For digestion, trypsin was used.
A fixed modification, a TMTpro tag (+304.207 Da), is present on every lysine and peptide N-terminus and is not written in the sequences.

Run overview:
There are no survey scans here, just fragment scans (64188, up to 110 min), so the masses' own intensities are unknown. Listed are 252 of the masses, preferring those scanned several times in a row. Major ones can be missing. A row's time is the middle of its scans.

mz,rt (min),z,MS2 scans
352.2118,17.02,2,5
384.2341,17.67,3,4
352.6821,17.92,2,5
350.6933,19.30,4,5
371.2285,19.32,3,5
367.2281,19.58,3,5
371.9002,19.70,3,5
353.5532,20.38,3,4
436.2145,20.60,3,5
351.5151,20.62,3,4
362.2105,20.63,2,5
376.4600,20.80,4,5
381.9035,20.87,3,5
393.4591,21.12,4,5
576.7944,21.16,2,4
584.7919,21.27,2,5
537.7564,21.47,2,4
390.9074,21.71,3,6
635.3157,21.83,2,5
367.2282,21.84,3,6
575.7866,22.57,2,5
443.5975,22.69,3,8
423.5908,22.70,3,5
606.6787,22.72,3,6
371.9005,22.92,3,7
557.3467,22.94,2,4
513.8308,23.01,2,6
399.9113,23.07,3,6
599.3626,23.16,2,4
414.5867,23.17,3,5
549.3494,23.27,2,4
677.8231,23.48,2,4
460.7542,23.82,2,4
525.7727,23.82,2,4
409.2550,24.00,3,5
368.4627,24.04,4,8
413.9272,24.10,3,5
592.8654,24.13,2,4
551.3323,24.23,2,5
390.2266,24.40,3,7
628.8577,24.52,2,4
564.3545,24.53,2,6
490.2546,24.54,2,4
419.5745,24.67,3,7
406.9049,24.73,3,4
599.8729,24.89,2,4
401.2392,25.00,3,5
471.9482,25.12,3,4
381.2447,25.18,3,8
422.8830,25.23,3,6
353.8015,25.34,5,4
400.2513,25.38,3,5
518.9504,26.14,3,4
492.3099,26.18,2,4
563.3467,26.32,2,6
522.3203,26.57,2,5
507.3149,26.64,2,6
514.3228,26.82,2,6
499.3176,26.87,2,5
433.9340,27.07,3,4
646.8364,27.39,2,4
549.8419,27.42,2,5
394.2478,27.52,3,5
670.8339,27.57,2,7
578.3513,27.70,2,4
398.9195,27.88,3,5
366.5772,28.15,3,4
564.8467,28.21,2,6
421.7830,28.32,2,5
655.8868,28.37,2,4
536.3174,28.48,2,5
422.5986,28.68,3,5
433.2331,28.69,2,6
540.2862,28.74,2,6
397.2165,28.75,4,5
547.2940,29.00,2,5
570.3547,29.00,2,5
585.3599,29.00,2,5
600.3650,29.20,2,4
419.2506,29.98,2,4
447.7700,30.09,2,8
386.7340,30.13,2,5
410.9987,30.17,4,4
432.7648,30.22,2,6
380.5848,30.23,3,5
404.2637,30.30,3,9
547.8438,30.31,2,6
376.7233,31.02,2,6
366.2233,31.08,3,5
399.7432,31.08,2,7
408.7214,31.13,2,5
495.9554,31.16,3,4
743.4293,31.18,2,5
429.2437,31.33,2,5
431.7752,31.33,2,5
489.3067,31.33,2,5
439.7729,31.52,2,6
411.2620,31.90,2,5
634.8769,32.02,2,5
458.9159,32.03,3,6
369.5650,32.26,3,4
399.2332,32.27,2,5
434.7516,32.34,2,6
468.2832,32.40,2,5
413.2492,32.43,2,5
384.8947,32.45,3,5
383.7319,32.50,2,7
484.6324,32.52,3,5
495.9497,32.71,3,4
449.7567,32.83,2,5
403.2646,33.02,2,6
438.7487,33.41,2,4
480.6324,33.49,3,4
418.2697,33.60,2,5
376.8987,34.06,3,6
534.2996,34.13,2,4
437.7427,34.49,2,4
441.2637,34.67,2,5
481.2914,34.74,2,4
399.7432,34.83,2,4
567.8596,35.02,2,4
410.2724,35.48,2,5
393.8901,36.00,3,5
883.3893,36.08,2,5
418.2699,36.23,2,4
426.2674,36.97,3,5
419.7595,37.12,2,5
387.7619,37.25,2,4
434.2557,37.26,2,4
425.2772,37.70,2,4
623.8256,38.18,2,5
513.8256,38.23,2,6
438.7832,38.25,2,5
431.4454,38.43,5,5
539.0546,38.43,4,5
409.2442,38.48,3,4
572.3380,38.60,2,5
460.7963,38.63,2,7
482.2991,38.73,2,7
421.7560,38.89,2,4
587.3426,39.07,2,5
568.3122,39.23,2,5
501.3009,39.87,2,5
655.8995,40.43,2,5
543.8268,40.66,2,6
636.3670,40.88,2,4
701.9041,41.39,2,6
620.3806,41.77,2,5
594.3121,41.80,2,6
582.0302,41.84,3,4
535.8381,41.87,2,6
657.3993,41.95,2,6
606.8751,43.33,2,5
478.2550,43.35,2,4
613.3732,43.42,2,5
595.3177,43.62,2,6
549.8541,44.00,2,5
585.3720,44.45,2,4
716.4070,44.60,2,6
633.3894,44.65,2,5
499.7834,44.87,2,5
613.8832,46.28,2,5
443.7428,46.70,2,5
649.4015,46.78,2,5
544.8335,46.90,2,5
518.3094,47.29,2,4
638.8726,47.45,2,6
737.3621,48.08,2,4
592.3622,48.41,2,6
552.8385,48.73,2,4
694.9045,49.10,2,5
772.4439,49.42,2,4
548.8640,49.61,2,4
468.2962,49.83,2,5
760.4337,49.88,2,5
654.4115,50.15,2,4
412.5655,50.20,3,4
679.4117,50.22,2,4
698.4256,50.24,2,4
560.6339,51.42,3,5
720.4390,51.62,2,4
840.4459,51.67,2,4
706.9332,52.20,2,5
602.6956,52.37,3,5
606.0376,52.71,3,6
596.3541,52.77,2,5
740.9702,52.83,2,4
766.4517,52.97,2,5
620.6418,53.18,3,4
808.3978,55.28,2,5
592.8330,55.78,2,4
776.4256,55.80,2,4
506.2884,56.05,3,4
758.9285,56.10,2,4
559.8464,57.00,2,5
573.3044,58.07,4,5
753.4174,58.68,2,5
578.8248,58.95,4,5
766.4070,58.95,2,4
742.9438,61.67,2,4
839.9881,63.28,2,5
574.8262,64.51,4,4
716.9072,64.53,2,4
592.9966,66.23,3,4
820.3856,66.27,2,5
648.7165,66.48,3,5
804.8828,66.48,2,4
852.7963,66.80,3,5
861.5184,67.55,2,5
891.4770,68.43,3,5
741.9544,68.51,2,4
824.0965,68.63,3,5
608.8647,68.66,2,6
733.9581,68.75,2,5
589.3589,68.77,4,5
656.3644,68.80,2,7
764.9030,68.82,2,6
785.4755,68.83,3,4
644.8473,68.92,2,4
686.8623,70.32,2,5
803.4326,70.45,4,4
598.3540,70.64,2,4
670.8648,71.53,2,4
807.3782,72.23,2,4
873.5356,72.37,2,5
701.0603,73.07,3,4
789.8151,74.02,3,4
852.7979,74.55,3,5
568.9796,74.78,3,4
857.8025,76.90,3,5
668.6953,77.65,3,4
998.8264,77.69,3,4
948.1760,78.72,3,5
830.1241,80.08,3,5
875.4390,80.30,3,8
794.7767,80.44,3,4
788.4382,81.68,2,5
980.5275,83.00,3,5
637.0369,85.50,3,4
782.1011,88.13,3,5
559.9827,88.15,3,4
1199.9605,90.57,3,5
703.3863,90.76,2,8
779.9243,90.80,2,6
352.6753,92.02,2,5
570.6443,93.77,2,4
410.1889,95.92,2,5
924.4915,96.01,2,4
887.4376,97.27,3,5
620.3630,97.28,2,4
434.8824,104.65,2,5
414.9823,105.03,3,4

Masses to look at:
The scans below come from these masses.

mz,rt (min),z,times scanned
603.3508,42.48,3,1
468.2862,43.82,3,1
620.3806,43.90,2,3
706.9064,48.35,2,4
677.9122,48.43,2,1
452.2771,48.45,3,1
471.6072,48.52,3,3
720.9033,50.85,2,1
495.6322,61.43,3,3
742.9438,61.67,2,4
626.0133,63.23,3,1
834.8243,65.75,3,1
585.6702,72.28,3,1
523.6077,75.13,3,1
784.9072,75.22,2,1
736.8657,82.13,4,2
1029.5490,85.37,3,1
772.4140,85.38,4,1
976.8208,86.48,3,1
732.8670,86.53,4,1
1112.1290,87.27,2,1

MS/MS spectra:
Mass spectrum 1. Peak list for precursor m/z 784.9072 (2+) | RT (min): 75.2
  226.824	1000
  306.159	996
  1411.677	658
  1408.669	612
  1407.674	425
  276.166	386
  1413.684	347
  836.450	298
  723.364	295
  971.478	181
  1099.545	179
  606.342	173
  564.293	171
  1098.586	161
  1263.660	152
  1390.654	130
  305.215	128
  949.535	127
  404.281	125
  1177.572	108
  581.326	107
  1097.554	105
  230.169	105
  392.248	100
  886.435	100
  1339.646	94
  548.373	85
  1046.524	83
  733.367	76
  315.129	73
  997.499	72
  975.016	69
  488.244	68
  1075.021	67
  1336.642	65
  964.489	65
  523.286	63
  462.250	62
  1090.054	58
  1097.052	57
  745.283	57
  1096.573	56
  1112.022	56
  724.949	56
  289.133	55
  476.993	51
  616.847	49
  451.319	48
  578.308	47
Hits:
#1 SMAEIIQADMR, 99%
Annotated peaks:
306.159,y2
733.367,y6
488.244,y8(2+)
1046.524,y9
1177.572,y10
392.248,b1
523.286,b2
723.364,b4
836.450,b5
949.535,b6
1263.660,b9
289.133,y2-NH3
315.129,internal QAD
305.215,intact tag

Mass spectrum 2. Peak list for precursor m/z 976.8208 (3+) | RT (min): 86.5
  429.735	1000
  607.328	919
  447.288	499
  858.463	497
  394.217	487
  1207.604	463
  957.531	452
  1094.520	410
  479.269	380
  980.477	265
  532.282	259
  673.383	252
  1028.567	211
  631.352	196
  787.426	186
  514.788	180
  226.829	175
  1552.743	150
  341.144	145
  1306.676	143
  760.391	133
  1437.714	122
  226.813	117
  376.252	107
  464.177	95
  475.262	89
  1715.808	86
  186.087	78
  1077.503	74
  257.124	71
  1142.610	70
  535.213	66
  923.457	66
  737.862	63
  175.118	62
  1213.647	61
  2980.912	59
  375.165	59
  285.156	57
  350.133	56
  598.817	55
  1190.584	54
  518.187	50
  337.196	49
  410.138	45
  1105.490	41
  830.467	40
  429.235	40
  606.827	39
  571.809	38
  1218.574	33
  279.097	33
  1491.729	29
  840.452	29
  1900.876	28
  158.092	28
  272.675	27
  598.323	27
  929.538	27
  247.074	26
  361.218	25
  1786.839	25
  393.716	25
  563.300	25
Hits:
#1 AAPENAVANAYDMVINGYEVGGGSVR, 99%
Annotated peaks:
175.118,y1
361.218,y3
475.262,y5
532.282,y6
631.352,y7
760.391,y8
923.457,y9
980.477,y10
1094.520,y11
1207.604,y12
1306.676,y13
1437.714,y14
1552.743,y15
1715.808,y16
1786.839,y17
1900.876,y18
376.252,b1
447.288,b2
673.383,b4
787.426,b5
858.463,b6
957.531,b7
1028.567,b8
1142.610,b9
1213.647,b10
1491.729,b12
158.092,y1-NH3
1077.503,y11-NH3
1190.584,y12-NH3
840.452,b6-H2O
830.467,a6
929.538,a7
186.087,internal NA
247.074,internal DM
257.124,internal ANA
279.097,internal YD
285.156,internal NAV
341.144,internal PEN
350.133,internal AYD
410.138,internal YDM
464.177,internal NAYD

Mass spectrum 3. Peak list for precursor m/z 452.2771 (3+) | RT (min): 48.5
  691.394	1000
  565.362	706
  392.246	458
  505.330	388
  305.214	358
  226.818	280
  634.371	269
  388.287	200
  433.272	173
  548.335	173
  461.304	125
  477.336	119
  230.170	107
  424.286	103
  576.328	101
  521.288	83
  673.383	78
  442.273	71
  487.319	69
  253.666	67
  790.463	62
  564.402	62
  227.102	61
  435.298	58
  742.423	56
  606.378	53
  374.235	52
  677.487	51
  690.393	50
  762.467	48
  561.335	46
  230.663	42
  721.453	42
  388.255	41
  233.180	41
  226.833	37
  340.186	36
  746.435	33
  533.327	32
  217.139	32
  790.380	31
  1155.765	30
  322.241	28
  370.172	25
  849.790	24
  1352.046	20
Hits:
#1 SIEGVNK, 95%
Annotated peaks:
565.362,y2
721.453,y4
392.246,b1
505.330,b2
634.371,b3
691.394,b4
790.463,b5
548.335,y2-NH3
487.319,b2-H2O
673.383,b4-H2O
477.336,a2
606.378,a3
762.467,a5
305.214,intact tag

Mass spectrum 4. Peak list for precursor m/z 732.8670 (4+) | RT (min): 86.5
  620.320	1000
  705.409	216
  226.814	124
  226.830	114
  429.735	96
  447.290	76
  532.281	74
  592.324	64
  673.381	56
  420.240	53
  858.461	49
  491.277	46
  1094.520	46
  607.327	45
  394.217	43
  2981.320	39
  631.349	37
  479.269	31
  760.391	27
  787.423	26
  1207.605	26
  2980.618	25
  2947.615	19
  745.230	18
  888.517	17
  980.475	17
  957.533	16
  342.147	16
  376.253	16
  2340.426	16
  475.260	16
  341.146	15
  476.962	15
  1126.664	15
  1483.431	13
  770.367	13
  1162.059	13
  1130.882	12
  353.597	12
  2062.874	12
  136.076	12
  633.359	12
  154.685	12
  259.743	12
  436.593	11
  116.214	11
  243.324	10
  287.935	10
The same neutral mass as scan 2, in a different charge state and at about the same time. Recurring here: that scan's b7, y5, y6, y7, y8, y10, y11 and y12.
Hits:
#1 AAPENAVANAYDMVINGYEVGGGSVR, 99%
Annotated peaks:
475.260,y5
532.281,y6
631.349,y7
760.391,y8
980.475,y10
1094.520,y11
1207.605,y12
376.253,b1
447.290,b2
673.381,b4
787.423,b5
858.461,b6
957.533,b7
136.076,immonium Y

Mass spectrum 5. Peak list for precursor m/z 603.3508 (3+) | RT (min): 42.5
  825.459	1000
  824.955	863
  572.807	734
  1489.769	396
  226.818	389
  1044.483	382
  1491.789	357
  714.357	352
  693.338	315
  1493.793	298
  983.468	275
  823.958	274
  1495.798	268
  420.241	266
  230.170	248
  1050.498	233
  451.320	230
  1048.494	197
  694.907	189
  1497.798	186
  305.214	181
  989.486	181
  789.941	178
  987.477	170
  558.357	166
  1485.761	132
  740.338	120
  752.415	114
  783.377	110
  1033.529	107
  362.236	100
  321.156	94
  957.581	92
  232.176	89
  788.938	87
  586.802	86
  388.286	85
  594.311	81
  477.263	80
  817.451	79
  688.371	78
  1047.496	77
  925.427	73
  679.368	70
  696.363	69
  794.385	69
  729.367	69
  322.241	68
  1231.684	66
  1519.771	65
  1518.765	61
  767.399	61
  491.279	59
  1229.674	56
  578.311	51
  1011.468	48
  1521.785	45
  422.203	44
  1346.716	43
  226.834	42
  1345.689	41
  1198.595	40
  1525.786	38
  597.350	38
Hits:
#1 DASDTMKK, 90%
Annotated peaks:
451.320,y1
558.357,y4(2+)
694.907,y7(2+)
420.241,b1
491.279,b2
578.311,b3
693.338,b4
794.385,b5
925.427,b6
679.368,b7(2+)
597.350,parent-H2O(3+)
305.214,intact tag

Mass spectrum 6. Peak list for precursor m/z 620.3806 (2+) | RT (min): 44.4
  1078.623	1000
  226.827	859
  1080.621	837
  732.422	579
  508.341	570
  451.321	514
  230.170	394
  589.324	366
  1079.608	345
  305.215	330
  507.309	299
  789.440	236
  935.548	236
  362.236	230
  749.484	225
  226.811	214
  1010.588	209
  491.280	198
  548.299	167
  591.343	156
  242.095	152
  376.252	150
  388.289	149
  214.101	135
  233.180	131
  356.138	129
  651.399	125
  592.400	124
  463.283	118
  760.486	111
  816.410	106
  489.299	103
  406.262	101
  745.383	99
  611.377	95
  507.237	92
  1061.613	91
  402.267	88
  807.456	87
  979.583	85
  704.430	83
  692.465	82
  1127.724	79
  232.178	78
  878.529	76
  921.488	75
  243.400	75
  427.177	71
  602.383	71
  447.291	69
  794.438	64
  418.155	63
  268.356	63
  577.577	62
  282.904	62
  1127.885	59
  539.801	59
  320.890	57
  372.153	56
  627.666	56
Hits:
#1 GEGALGK, 70%
#2 GEGAIGK, 20%
The sequence fits with Ile and with Leu.
Annotated peaks under the best match:
451.321,y1
508.341,y2
692.465,y4
749.484,y5
878.529,y6
362.236,b1
491.280,b2
548.299,b3
732.422,b5
789.440,b6
463.283,a2
704.430,a5
611.377,parent-H2O(2+)
305.215,intact tag

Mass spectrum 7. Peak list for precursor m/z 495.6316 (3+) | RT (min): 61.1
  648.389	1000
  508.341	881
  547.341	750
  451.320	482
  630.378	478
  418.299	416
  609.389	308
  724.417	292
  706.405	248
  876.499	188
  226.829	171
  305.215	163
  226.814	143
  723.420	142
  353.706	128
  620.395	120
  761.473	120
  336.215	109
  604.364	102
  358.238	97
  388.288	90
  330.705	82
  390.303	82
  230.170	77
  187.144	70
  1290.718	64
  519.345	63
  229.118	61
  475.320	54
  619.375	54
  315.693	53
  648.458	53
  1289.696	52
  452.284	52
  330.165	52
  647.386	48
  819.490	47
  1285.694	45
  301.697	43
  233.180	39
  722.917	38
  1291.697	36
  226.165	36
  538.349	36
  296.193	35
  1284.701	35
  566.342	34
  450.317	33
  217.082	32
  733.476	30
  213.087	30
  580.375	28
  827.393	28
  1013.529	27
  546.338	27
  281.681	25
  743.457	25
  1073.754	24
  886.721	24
Hits:
#1 LETLDTGK, 99%
Annotated peaks:
451.320,y1
226.165,y1(2+)
508.341,y2
609.389,y3
724.417,y4
418.299,b1
547.341,b2
648.389,b3
761.473,b4
876.499,b5
296.193,y3-H2O(2+)
706.405,y4-H2O
353.706,y4-H2O(2+)
819.490,y5-H2O
630.378,b3-H2O
743.457,b4-H2O
390.303,a1
519.345,a2
620.395,a3
733.476,a4
217.082,internal DT
229.118,internal LD
330.165,internal TLD
305.215,intact tag

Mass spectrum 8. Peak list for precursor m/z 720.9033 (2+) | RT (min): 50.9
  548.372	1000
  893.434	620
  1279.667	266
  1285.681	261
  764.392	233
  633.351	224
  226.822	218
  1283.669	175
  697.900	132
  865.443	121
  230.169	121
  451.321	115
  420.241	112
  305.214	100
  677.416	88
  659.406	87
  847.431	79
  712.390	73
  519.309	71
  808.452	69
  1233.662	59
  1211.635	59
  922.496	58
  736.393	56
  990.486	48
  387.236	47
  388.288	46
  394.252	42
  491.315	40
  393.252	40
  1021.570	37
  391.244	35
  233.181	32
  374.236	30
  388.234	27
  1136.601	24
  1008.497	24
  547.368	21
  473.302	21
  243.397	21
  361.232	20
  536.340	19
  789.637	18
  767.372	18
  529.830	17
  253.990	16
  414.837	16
Hits:
#1 S[+27.9949]VNMEPK, 90%
Annotated peaks:
451.321,y1
548.372,y2
677.416,y3
808.452,y4
922.496,y5
1021.570,y6
420.241,b1
519.309,b2
633.351,b3
764.392,b4
893.434,b5
990.486,b6
659.406,y3-H2O
491.315,a2
736.393,a4
865.443,a5
712.390,parent-NH3(2+)
305.214,intact tag

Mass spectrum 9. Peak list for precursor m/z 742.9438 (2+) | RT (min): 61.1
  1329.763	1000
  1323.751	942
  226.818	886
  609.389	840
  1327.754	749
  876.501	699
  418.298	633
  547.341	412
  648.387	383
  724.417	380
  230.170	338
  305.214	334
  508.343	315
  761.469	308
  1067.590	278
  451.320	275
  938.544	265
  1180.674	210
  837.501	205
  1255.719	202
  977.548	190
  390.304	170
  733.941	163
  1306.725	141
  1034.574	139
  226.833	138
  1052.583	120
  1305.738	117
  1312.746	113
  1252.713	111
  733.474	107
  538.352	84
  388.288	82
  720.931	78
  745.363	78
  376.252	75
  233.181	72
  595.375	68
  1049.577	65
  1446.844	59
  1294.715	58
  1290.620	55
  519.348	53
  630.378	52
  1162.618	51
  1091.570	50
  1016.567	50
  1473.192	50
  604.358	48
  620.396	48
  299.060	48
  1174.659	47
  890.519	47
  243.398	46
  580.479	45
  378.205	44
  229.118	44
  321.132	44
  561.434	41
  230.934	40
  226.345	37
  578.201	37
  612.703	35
Same neutral mass as scan 7, at another charge and at about the same time. The peaks in common include scan 7's b2, b3, b4, b5, y1, y2, y3 and y4.
Hits:
#1 LETLDTGK, 99%
Annotated peaks:
451.320,y1
508.343,y2
609.389,y3
724.417,y4
837.501,y5
938.544,y6
1067.590,y7
418.298,b1
547.341,b2
648.387,b3
761.469,b4
876.501,b5
977.548,b6
1034.574,b7
1049.577,y7-H2O
630.378,b3-H2O
1016.567,b7-H2O
390.304,a1
519.348,a2
620.396,a3
733.474,a4
733.941,parent-H2O(2+)
229.118,internal LD
305.214,intact tag

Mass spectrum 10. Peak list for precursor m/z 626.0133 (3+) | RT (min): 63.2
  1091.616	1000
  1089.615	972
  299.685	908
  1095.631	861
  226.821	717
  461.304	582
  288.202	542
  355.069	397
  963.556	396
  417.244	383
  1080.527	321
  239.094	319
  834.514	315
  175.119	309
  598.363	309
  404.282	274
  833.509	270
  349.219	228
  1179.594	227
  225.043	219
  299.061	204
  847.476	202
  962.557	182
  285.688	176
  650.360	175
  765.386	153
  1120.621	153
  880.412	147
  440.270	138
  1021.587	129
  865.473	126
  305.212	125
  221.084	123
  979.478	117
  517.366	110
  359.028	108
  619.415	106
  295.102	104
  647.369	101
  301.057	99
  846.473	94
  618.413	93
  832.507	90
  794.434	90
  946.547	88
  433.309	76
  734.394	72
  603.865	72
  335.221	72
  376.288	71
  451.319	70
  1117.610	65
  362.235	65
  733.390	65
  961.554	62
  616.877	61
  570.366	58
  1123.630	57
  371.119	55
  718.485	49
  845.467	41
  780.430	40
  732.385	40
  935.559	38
Hits:
#1 GVHVVTVN[+0.9840]DYLAQR, 99%
Annotated peaks:
175.119,y1
650.360,y5
765.386,y6
880.412,y7
979.478,y8
1080.527,y9
1179.594,y10
362.235,b1
461.304,b2
598.363,b3
299.685,b3(2+)
349.219,b4(2+)
440.270,b6-H2O(2+)
433.309,a2
570.366,a3
305.212,intact tag

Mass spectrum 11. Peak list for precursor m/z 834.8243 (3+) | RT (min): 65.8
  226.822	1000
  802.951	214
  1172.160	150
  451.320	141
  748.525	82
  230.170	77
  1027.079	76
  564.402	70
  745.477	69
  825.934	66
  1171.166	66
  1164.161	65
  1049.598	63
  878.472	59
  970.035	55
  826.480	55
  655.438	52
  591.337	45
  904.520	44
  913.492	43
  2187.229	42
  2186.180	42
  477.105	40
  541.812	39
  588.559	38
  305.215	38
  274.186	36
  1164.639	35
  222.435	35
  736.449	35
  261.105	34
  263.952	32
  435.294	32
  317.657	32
Hits:
#1 TNAGTSLEDKEAILK, 90%
Annotated peaks:
451.320,y1
564.402,y2
748.525,y4
655.438,y6(2+)
591.337,b3
913.492,b12(2+)
970.035,b13(2+)
305.215,intact tag

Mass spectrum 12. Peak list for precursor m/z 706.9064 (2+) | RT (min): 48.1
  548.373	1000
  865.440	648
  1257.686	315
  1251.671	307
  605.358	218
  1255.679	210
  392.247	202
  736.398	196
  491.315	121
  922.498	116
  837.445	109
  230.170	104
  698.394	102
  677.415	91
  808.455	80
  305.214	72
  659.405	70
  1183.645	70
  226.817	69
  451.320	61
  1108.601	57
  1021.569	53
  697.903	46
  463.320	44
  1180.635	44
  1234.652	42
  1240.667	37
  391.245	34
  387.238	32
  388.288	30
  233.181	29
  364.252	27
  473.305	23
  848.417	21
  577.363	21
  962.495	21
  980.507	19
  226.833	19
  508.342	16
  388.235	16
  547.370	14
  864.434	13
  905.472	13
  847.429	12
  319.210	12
Against scan 8, this peptide measures about 27.99 Da lighter. The peaks in common include scan 8's y1, y2, y3, y4, y5 and y6. Moved by the same mass: scan 8's b1 to 392.247, b2 to 491.315, b3 to 605.358, b4 to 736.398, b5 to 865.440.
Hits:
#1 SVNMEPK, 99%
Annotated peaks:
451.320,y1
548.373,y2
677.415,y3
808.455,y4
922.498,y5
1021.569,y6
392.247,b1
491.315,b2
605.358,b3
736.398,b4
865.440,b5
962.495,b6
659.405,y3-H2O
905.472,y5-NH3
473.305,b2-H2O
847.429,b5-H2O
848.417,b5-NH3
364.252,a1
463.320,a2
577.363,a3
837.445,a5
697.903,parent-H2O(2+)
698.394,parent-NH3(2+)
305.214,intact tag

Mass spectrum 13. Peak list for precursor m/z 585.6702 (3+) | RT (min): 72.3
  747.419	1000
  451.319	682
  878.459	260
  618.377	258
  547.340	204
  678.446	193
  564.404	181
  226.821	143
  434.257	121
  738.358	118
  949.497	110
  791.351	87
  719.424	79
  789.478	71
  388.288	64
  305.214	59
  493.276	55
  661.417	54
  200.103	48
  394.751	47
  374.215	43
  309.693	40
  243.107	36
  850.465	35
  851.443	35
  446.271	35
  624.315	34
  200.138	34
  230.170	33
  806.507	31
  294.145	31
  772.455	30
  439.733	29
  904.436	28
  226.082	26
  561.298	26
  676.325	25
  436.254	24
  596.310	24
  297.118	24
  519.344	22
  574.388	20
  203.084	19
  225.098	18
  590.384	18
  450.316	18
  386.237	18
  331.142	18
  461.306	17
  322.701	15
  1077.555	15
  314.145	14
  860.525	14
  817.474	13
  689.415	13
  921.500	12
Hits:
#1 ELAEMAQNIK, 99%
Annotated peaks:
451.319,y1
564.404,y2
678.446,y3
806.507,y4
434.257,b1
547.340,b2
618.377,b3
747.419,b4
878.459,b5
949.497,b6
1077.555,b7
661.417,y3-NH3
789.478,y4-NH3
519.344,a2
590.384,a3
719.424,a4
850.465,a5
921.500,a6
200.103,internal AQ
203.084,internal MA
243.107,internal QN
314.145,internal AQN
331.142,internal MAQ
305.214,intact tag

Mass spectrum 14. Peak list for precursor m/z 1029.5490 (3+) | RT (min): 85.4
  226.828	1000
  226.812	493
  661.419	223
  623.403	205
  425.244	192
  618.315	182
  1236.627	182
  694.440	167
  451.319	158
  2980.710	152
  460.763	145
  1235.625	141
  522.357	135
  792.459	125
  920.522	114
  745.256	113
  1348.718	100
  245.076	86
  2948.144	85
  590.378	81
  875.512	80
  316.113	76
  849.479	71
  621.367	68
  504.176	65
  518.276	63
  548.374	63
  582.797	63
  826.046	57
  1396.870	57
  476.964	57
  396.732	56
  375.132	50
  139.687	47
Hits:
#1 TALAMGADEAIVVNGEGLDNFATAK, 90%
Annotated peaks:
451.319,y1
522.357,y2
623.403,y3
694.440,y4
590.378,b3
661.419,b4
792.459,b5
849.479,b6
920.522,b7
1235.625,b10
1348.718,b11
316.113,internal ADE
375.132,internal MGAD
1236.627,b10 isotope

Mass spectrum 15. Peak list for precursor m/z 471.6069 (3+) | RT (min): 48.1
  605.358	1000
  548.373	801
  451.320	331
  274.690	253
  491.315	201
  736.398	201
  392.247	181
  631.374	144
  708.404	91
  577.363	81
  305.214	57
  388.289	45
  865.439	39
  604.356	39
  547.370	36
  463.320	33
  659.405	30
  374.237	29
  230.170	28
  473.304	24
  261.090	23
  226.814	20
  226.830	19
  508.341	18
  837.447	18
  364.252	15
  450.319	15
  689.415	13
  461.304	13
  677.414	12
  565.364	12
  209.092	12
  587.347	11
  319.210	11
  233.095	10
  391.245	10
Same neutral mass as scan 12, at another charge and at about the same time. Recurring here: that scan's b1, b2, b3, b4, b5, y1, y2 and y3.
Hits:
#1 SVNMEPK, 99%
Annotated peaks:
451.320,y1
548.373,y2
274.690,y2(2+)
677.414,y3
392.247,b1
491.315,b2
605.358,b3
736.398,b4
865.439,b5
659.405,y3-H2O
473.304,b2-H2O
587.347,b3-H2O
364.252,a1
463.320,a2
577.363,a3
708.404,a4
837.447,a5
233.095,internal ME-CO
261.090,internal ME
305.214,intact tag

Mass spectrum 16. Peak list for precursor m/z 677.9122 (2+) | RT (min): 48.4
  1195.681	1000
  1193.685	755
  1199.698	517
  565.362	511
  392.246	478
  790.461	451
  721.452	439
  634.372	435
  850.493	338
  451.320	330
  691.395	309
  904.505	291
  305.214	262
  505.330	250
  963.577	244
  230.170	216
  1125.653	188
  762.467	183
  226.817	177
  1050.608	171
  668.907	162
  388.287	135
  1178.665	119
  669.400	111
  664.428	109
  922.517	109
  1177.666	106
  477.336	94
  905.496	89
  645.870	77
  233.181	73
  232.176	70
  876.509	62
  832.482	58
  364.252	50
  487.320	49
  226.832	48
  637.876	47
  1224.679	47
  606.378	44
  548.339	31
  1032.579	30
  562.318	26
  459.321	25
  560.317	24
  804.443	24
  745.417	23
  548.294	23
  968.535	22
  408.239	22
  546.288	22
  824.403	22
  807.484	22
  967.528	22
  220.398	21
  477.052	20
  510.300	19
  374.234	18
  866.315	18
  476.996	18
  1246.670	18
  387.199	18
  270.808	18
The same neutral mass as scan 3, in a different charge state and at about the same time. Recurring here: that scan's b1, b2, b3, b4, b5, y2 and y4.
Hits:
#1 SIEGVNK, 99%
Annotated peaks:
451.320,y1
565.362,y2
664.428,y3
721.452,y4
850.493,y5
963.577,y6
392.246,b1
505.330,b2
634.372,b3
691.395,b4
790.461,b5
904.505,b6
548.339,y2-NH3
832.482,y5-H2O
487.320,b2-H2O
364.252,a1
477.336,a2
606.378,a3
762.467,a5
876.509,a6
668.907,parent-H2O(2+)
669.400,parent-NH3(2+)
305.214,intact tag

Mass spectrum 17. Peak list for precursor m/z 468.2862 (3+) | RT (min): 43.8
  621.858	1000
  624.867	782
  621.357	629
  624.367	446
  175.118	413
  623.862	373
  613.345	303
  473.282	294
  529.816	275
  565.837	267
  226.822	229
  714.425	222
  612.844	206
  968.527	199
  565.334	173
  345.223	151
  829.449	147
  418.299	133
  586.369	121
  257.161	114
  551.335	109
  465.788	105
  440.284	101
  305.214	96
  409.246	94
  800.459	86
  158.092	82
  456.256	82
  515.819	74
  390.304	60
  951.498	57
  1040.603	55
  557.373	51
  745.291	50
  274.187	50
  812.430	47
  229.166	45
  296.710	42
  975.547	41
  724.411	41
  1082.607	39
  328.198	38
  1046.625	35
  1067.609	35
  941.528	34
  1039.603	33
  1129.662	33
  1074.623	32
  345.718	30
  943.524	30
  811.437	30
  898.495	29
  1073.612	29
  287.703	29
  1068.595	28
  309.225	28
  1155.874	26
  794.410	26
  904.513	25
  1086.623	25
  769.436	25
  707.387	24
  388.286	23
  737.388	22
Hits:
#1 IRDQIQAVR, 99%
Annotated peaks:
175.118,y1
274.187,y2
345.223,y3
473.282,y4
586.369,y5
714.425,y6
829.449,y7
418.299,b1
287.703,b2(2+)
409.246,b4(2+)
465.788,b5(2+)
529.816,b6(2+)
1129.662,b7
565.334,b7(2+)
158.092,y1-NH3
257.161,y2-NH3
328.198,y3-NH3
456.256,y4-NH3
811.437,y7-H2O
812.430,y7-NH3
968.527,y8-NH3
557.373,b2-NH3
800.459,b4-NH3
390.304,a1
305.214,intact tag

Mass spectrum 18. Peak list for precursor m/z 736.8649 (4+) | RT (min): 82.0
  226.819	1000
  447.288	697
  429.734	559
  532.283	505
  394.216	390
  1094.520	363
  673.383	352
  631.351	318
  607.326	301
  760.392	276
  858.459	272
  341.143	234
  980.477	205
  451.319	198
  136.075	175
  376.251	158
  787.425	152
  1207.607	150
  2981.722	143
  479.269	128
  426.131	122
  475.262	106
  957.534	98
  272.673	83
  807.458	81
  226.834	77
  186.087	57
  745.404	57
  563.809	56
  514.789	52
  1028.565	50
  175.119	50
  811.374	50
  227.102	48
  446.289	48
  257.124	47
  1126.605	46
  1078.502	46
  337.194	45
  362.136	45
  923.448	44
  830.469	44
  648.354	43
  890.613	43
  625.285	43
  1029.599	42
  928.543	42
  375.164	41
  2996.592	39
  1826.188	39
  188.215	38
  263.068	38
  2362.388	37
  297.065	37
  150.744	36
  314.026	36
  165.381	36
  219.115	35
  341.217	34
Against scan 2, the neutral mass is about 15.99 Da heavier. Recurring here: that scan's y5, y6, y7, y8, y9, y10, y11 and y12.
Hits:
#1 AAPENAVANAYDM[+15.9949]VINGYEVGGGSVR, 99%
Annotated peaks:
175.119,y1
475.262,y5
532.283,y6
631.351,y7
760.392,y8
923.448,y9
980.477,y10
1094.520,y11
1207.607,y12
376.251,b1
447.288,b2
673.383,b4
787.425,b5
858.459,b6
957.534,b7
1028.565,b8
830.469,a6
186.087,internal NA
227.102,internal PE
257.124,internal ANA
263.068,internal DM[+15.9949]
341.143,internal PEN
362.136,internal DM[+15.9949]V
426.131,internal YDM[+15.9949]
136.075,immonium Y

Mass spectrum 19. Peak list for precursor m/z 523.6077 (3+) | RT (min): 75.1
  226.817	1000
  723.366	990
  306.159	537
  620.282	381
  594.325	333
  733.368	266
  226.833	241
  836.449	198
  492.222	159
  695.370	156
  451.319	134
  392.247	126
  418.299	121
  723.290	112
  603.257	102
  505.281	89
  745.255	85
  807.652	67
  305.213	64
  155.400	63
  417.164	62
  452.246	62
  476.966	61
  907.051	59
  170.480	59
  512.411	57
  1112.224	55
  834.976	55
Same neutral mass as scan 1, at another charge and at about the same time. Shared peaks include scan 1's b1, b4, b5, y2 and y6.
Hits:
#1 SMAEIIQADMR, 99%
Annotated peaks:
306.159,y2
492.222,y4
620.282,y5
733.368,y6
392.247,b1
594.325,b3
723.366,b4
836.449,b5
603.257,y5-NH3
505.281,b2-H2O
695.370,a4
305.213,intact tag

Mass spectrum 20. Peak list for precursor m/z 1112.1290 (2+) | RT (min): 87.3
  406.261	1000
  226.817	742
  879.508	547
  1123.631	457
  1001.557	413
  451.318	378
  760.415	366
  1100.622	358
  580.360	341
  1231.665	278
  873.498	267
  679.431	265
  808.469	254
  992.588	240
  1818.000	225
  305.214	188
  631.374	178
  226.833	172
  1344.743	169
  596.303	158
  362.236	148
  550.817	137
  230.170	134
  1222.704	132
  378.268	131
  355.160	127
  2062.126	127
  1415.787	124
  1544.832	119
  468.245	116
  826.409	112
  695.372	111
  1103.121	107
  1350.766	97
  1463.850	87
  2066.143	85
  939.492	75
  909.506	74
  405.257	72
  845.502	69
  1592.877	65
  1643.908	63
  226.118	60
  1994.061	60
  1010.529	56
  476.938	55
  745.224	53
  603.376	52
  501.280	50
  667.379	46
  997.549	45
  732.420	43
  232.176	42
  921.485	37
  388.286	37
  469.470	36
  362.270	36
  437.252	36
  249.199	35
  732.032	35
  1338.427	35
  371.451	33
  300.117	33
Hits:
#1 TPQELQVMIAEVEK, 99%
Annotated peaks:
451.318,y1
580.360,y2
679.431,y3
808.469,y4
879.508,y5
992.588,y6
1123.631,y7
1222.704,y8
1350.766,y9
1463.850,y10
732.420,y10(2+)
1592.877,y11
1818.000,y13
909.506,y13(2+)
406.261,b1
631.374,b3
760.415,b4
873.498,b5
1001.557,b6
1100.622,b7
1231.665,b8
1344.743,b9
1415.787,b10
1544.832,b11
1643.908,b12
667.379,y9-NH3(2+)
378.268,a1
603.376,a3
845.502,a5
1103.121,parent-H2O(2+)
226.118,internal PQ
355.160,internal PQE
468.245,internal PQEL
596.303,internal PQELQ
695.372,internal PQELQV
305.214,intact tag

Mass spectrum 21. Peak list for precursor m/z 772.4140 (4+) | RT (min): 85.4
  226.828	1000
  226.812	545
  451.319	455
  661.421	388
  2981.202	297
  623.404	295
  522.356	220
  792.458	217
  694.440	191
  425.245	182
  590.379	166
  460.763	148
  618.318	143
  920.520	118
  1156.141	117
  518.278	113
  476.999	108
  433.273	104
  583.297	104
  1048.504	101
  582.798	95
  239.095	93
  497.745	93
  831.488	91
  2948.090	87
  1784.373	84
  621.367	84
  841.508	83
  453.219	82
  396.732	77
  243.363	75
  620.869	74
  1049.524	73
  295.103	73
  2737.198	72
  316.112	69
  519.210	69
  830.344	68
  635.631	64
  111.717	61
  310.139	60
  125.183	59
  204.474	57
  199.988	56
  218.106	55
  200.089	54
Same neutral mass as scan 14, at another charge and at about the same time. The peaks in common include that scan's b3, b4, b5, b7, y1, y2, y3 and y4.
Hits:
#1 TALAMGADEAIVVNGEGLDNFATAK, 90%
Annotated peaks:
451.319,y1
522.356,y2
623.404,y3
694.440,y4
841.508,y5
590.379,b3
661.421,b4
792.458,b5
920.520,b7
316.112,internal ADE

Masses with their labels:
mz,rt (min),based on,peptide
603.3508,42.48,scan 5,DASDTMKK
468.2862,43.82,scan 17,IRDQIQAVR
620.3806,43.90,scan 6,GEGALGK (I or L uncertain)
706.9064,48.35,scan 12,SVNMEPK
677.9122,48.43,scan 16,SIEGVNK
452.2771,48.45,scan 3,SIEGVNK
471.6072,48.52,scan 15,SVNMEPK
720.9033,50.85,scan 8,S[+27.9949]VNMEPK
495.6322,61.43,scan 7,LETLDTGK
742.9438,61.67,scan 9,LETLDTGK
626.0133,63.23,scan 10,GVHVVTVN[+0.9840]DYLAQR
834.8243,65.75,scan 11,TNAGTSLEDKEAILK
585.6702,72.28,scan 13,ELAEMAQNIK
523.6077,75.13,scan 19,SMAEIIQADMR
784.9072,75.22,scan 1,SMAEIIQADMR
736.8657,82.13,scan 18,AAPENAVANAYDM[+15.9949]VINGYEVGGGSVR
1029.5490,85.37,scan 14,TALAMGADEAIVVNGEGLDNFATAK
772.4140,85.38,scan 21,TALAMGADEAIVVNGEGLDNFATAK
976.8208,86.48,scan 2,AAPENAVANAYDMVINGYEVGGGSVR
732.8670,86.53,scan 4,AAPENAVANAYDMVINGYEVGGGSVR
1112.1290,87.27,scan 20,TPQELQVMIAEVEK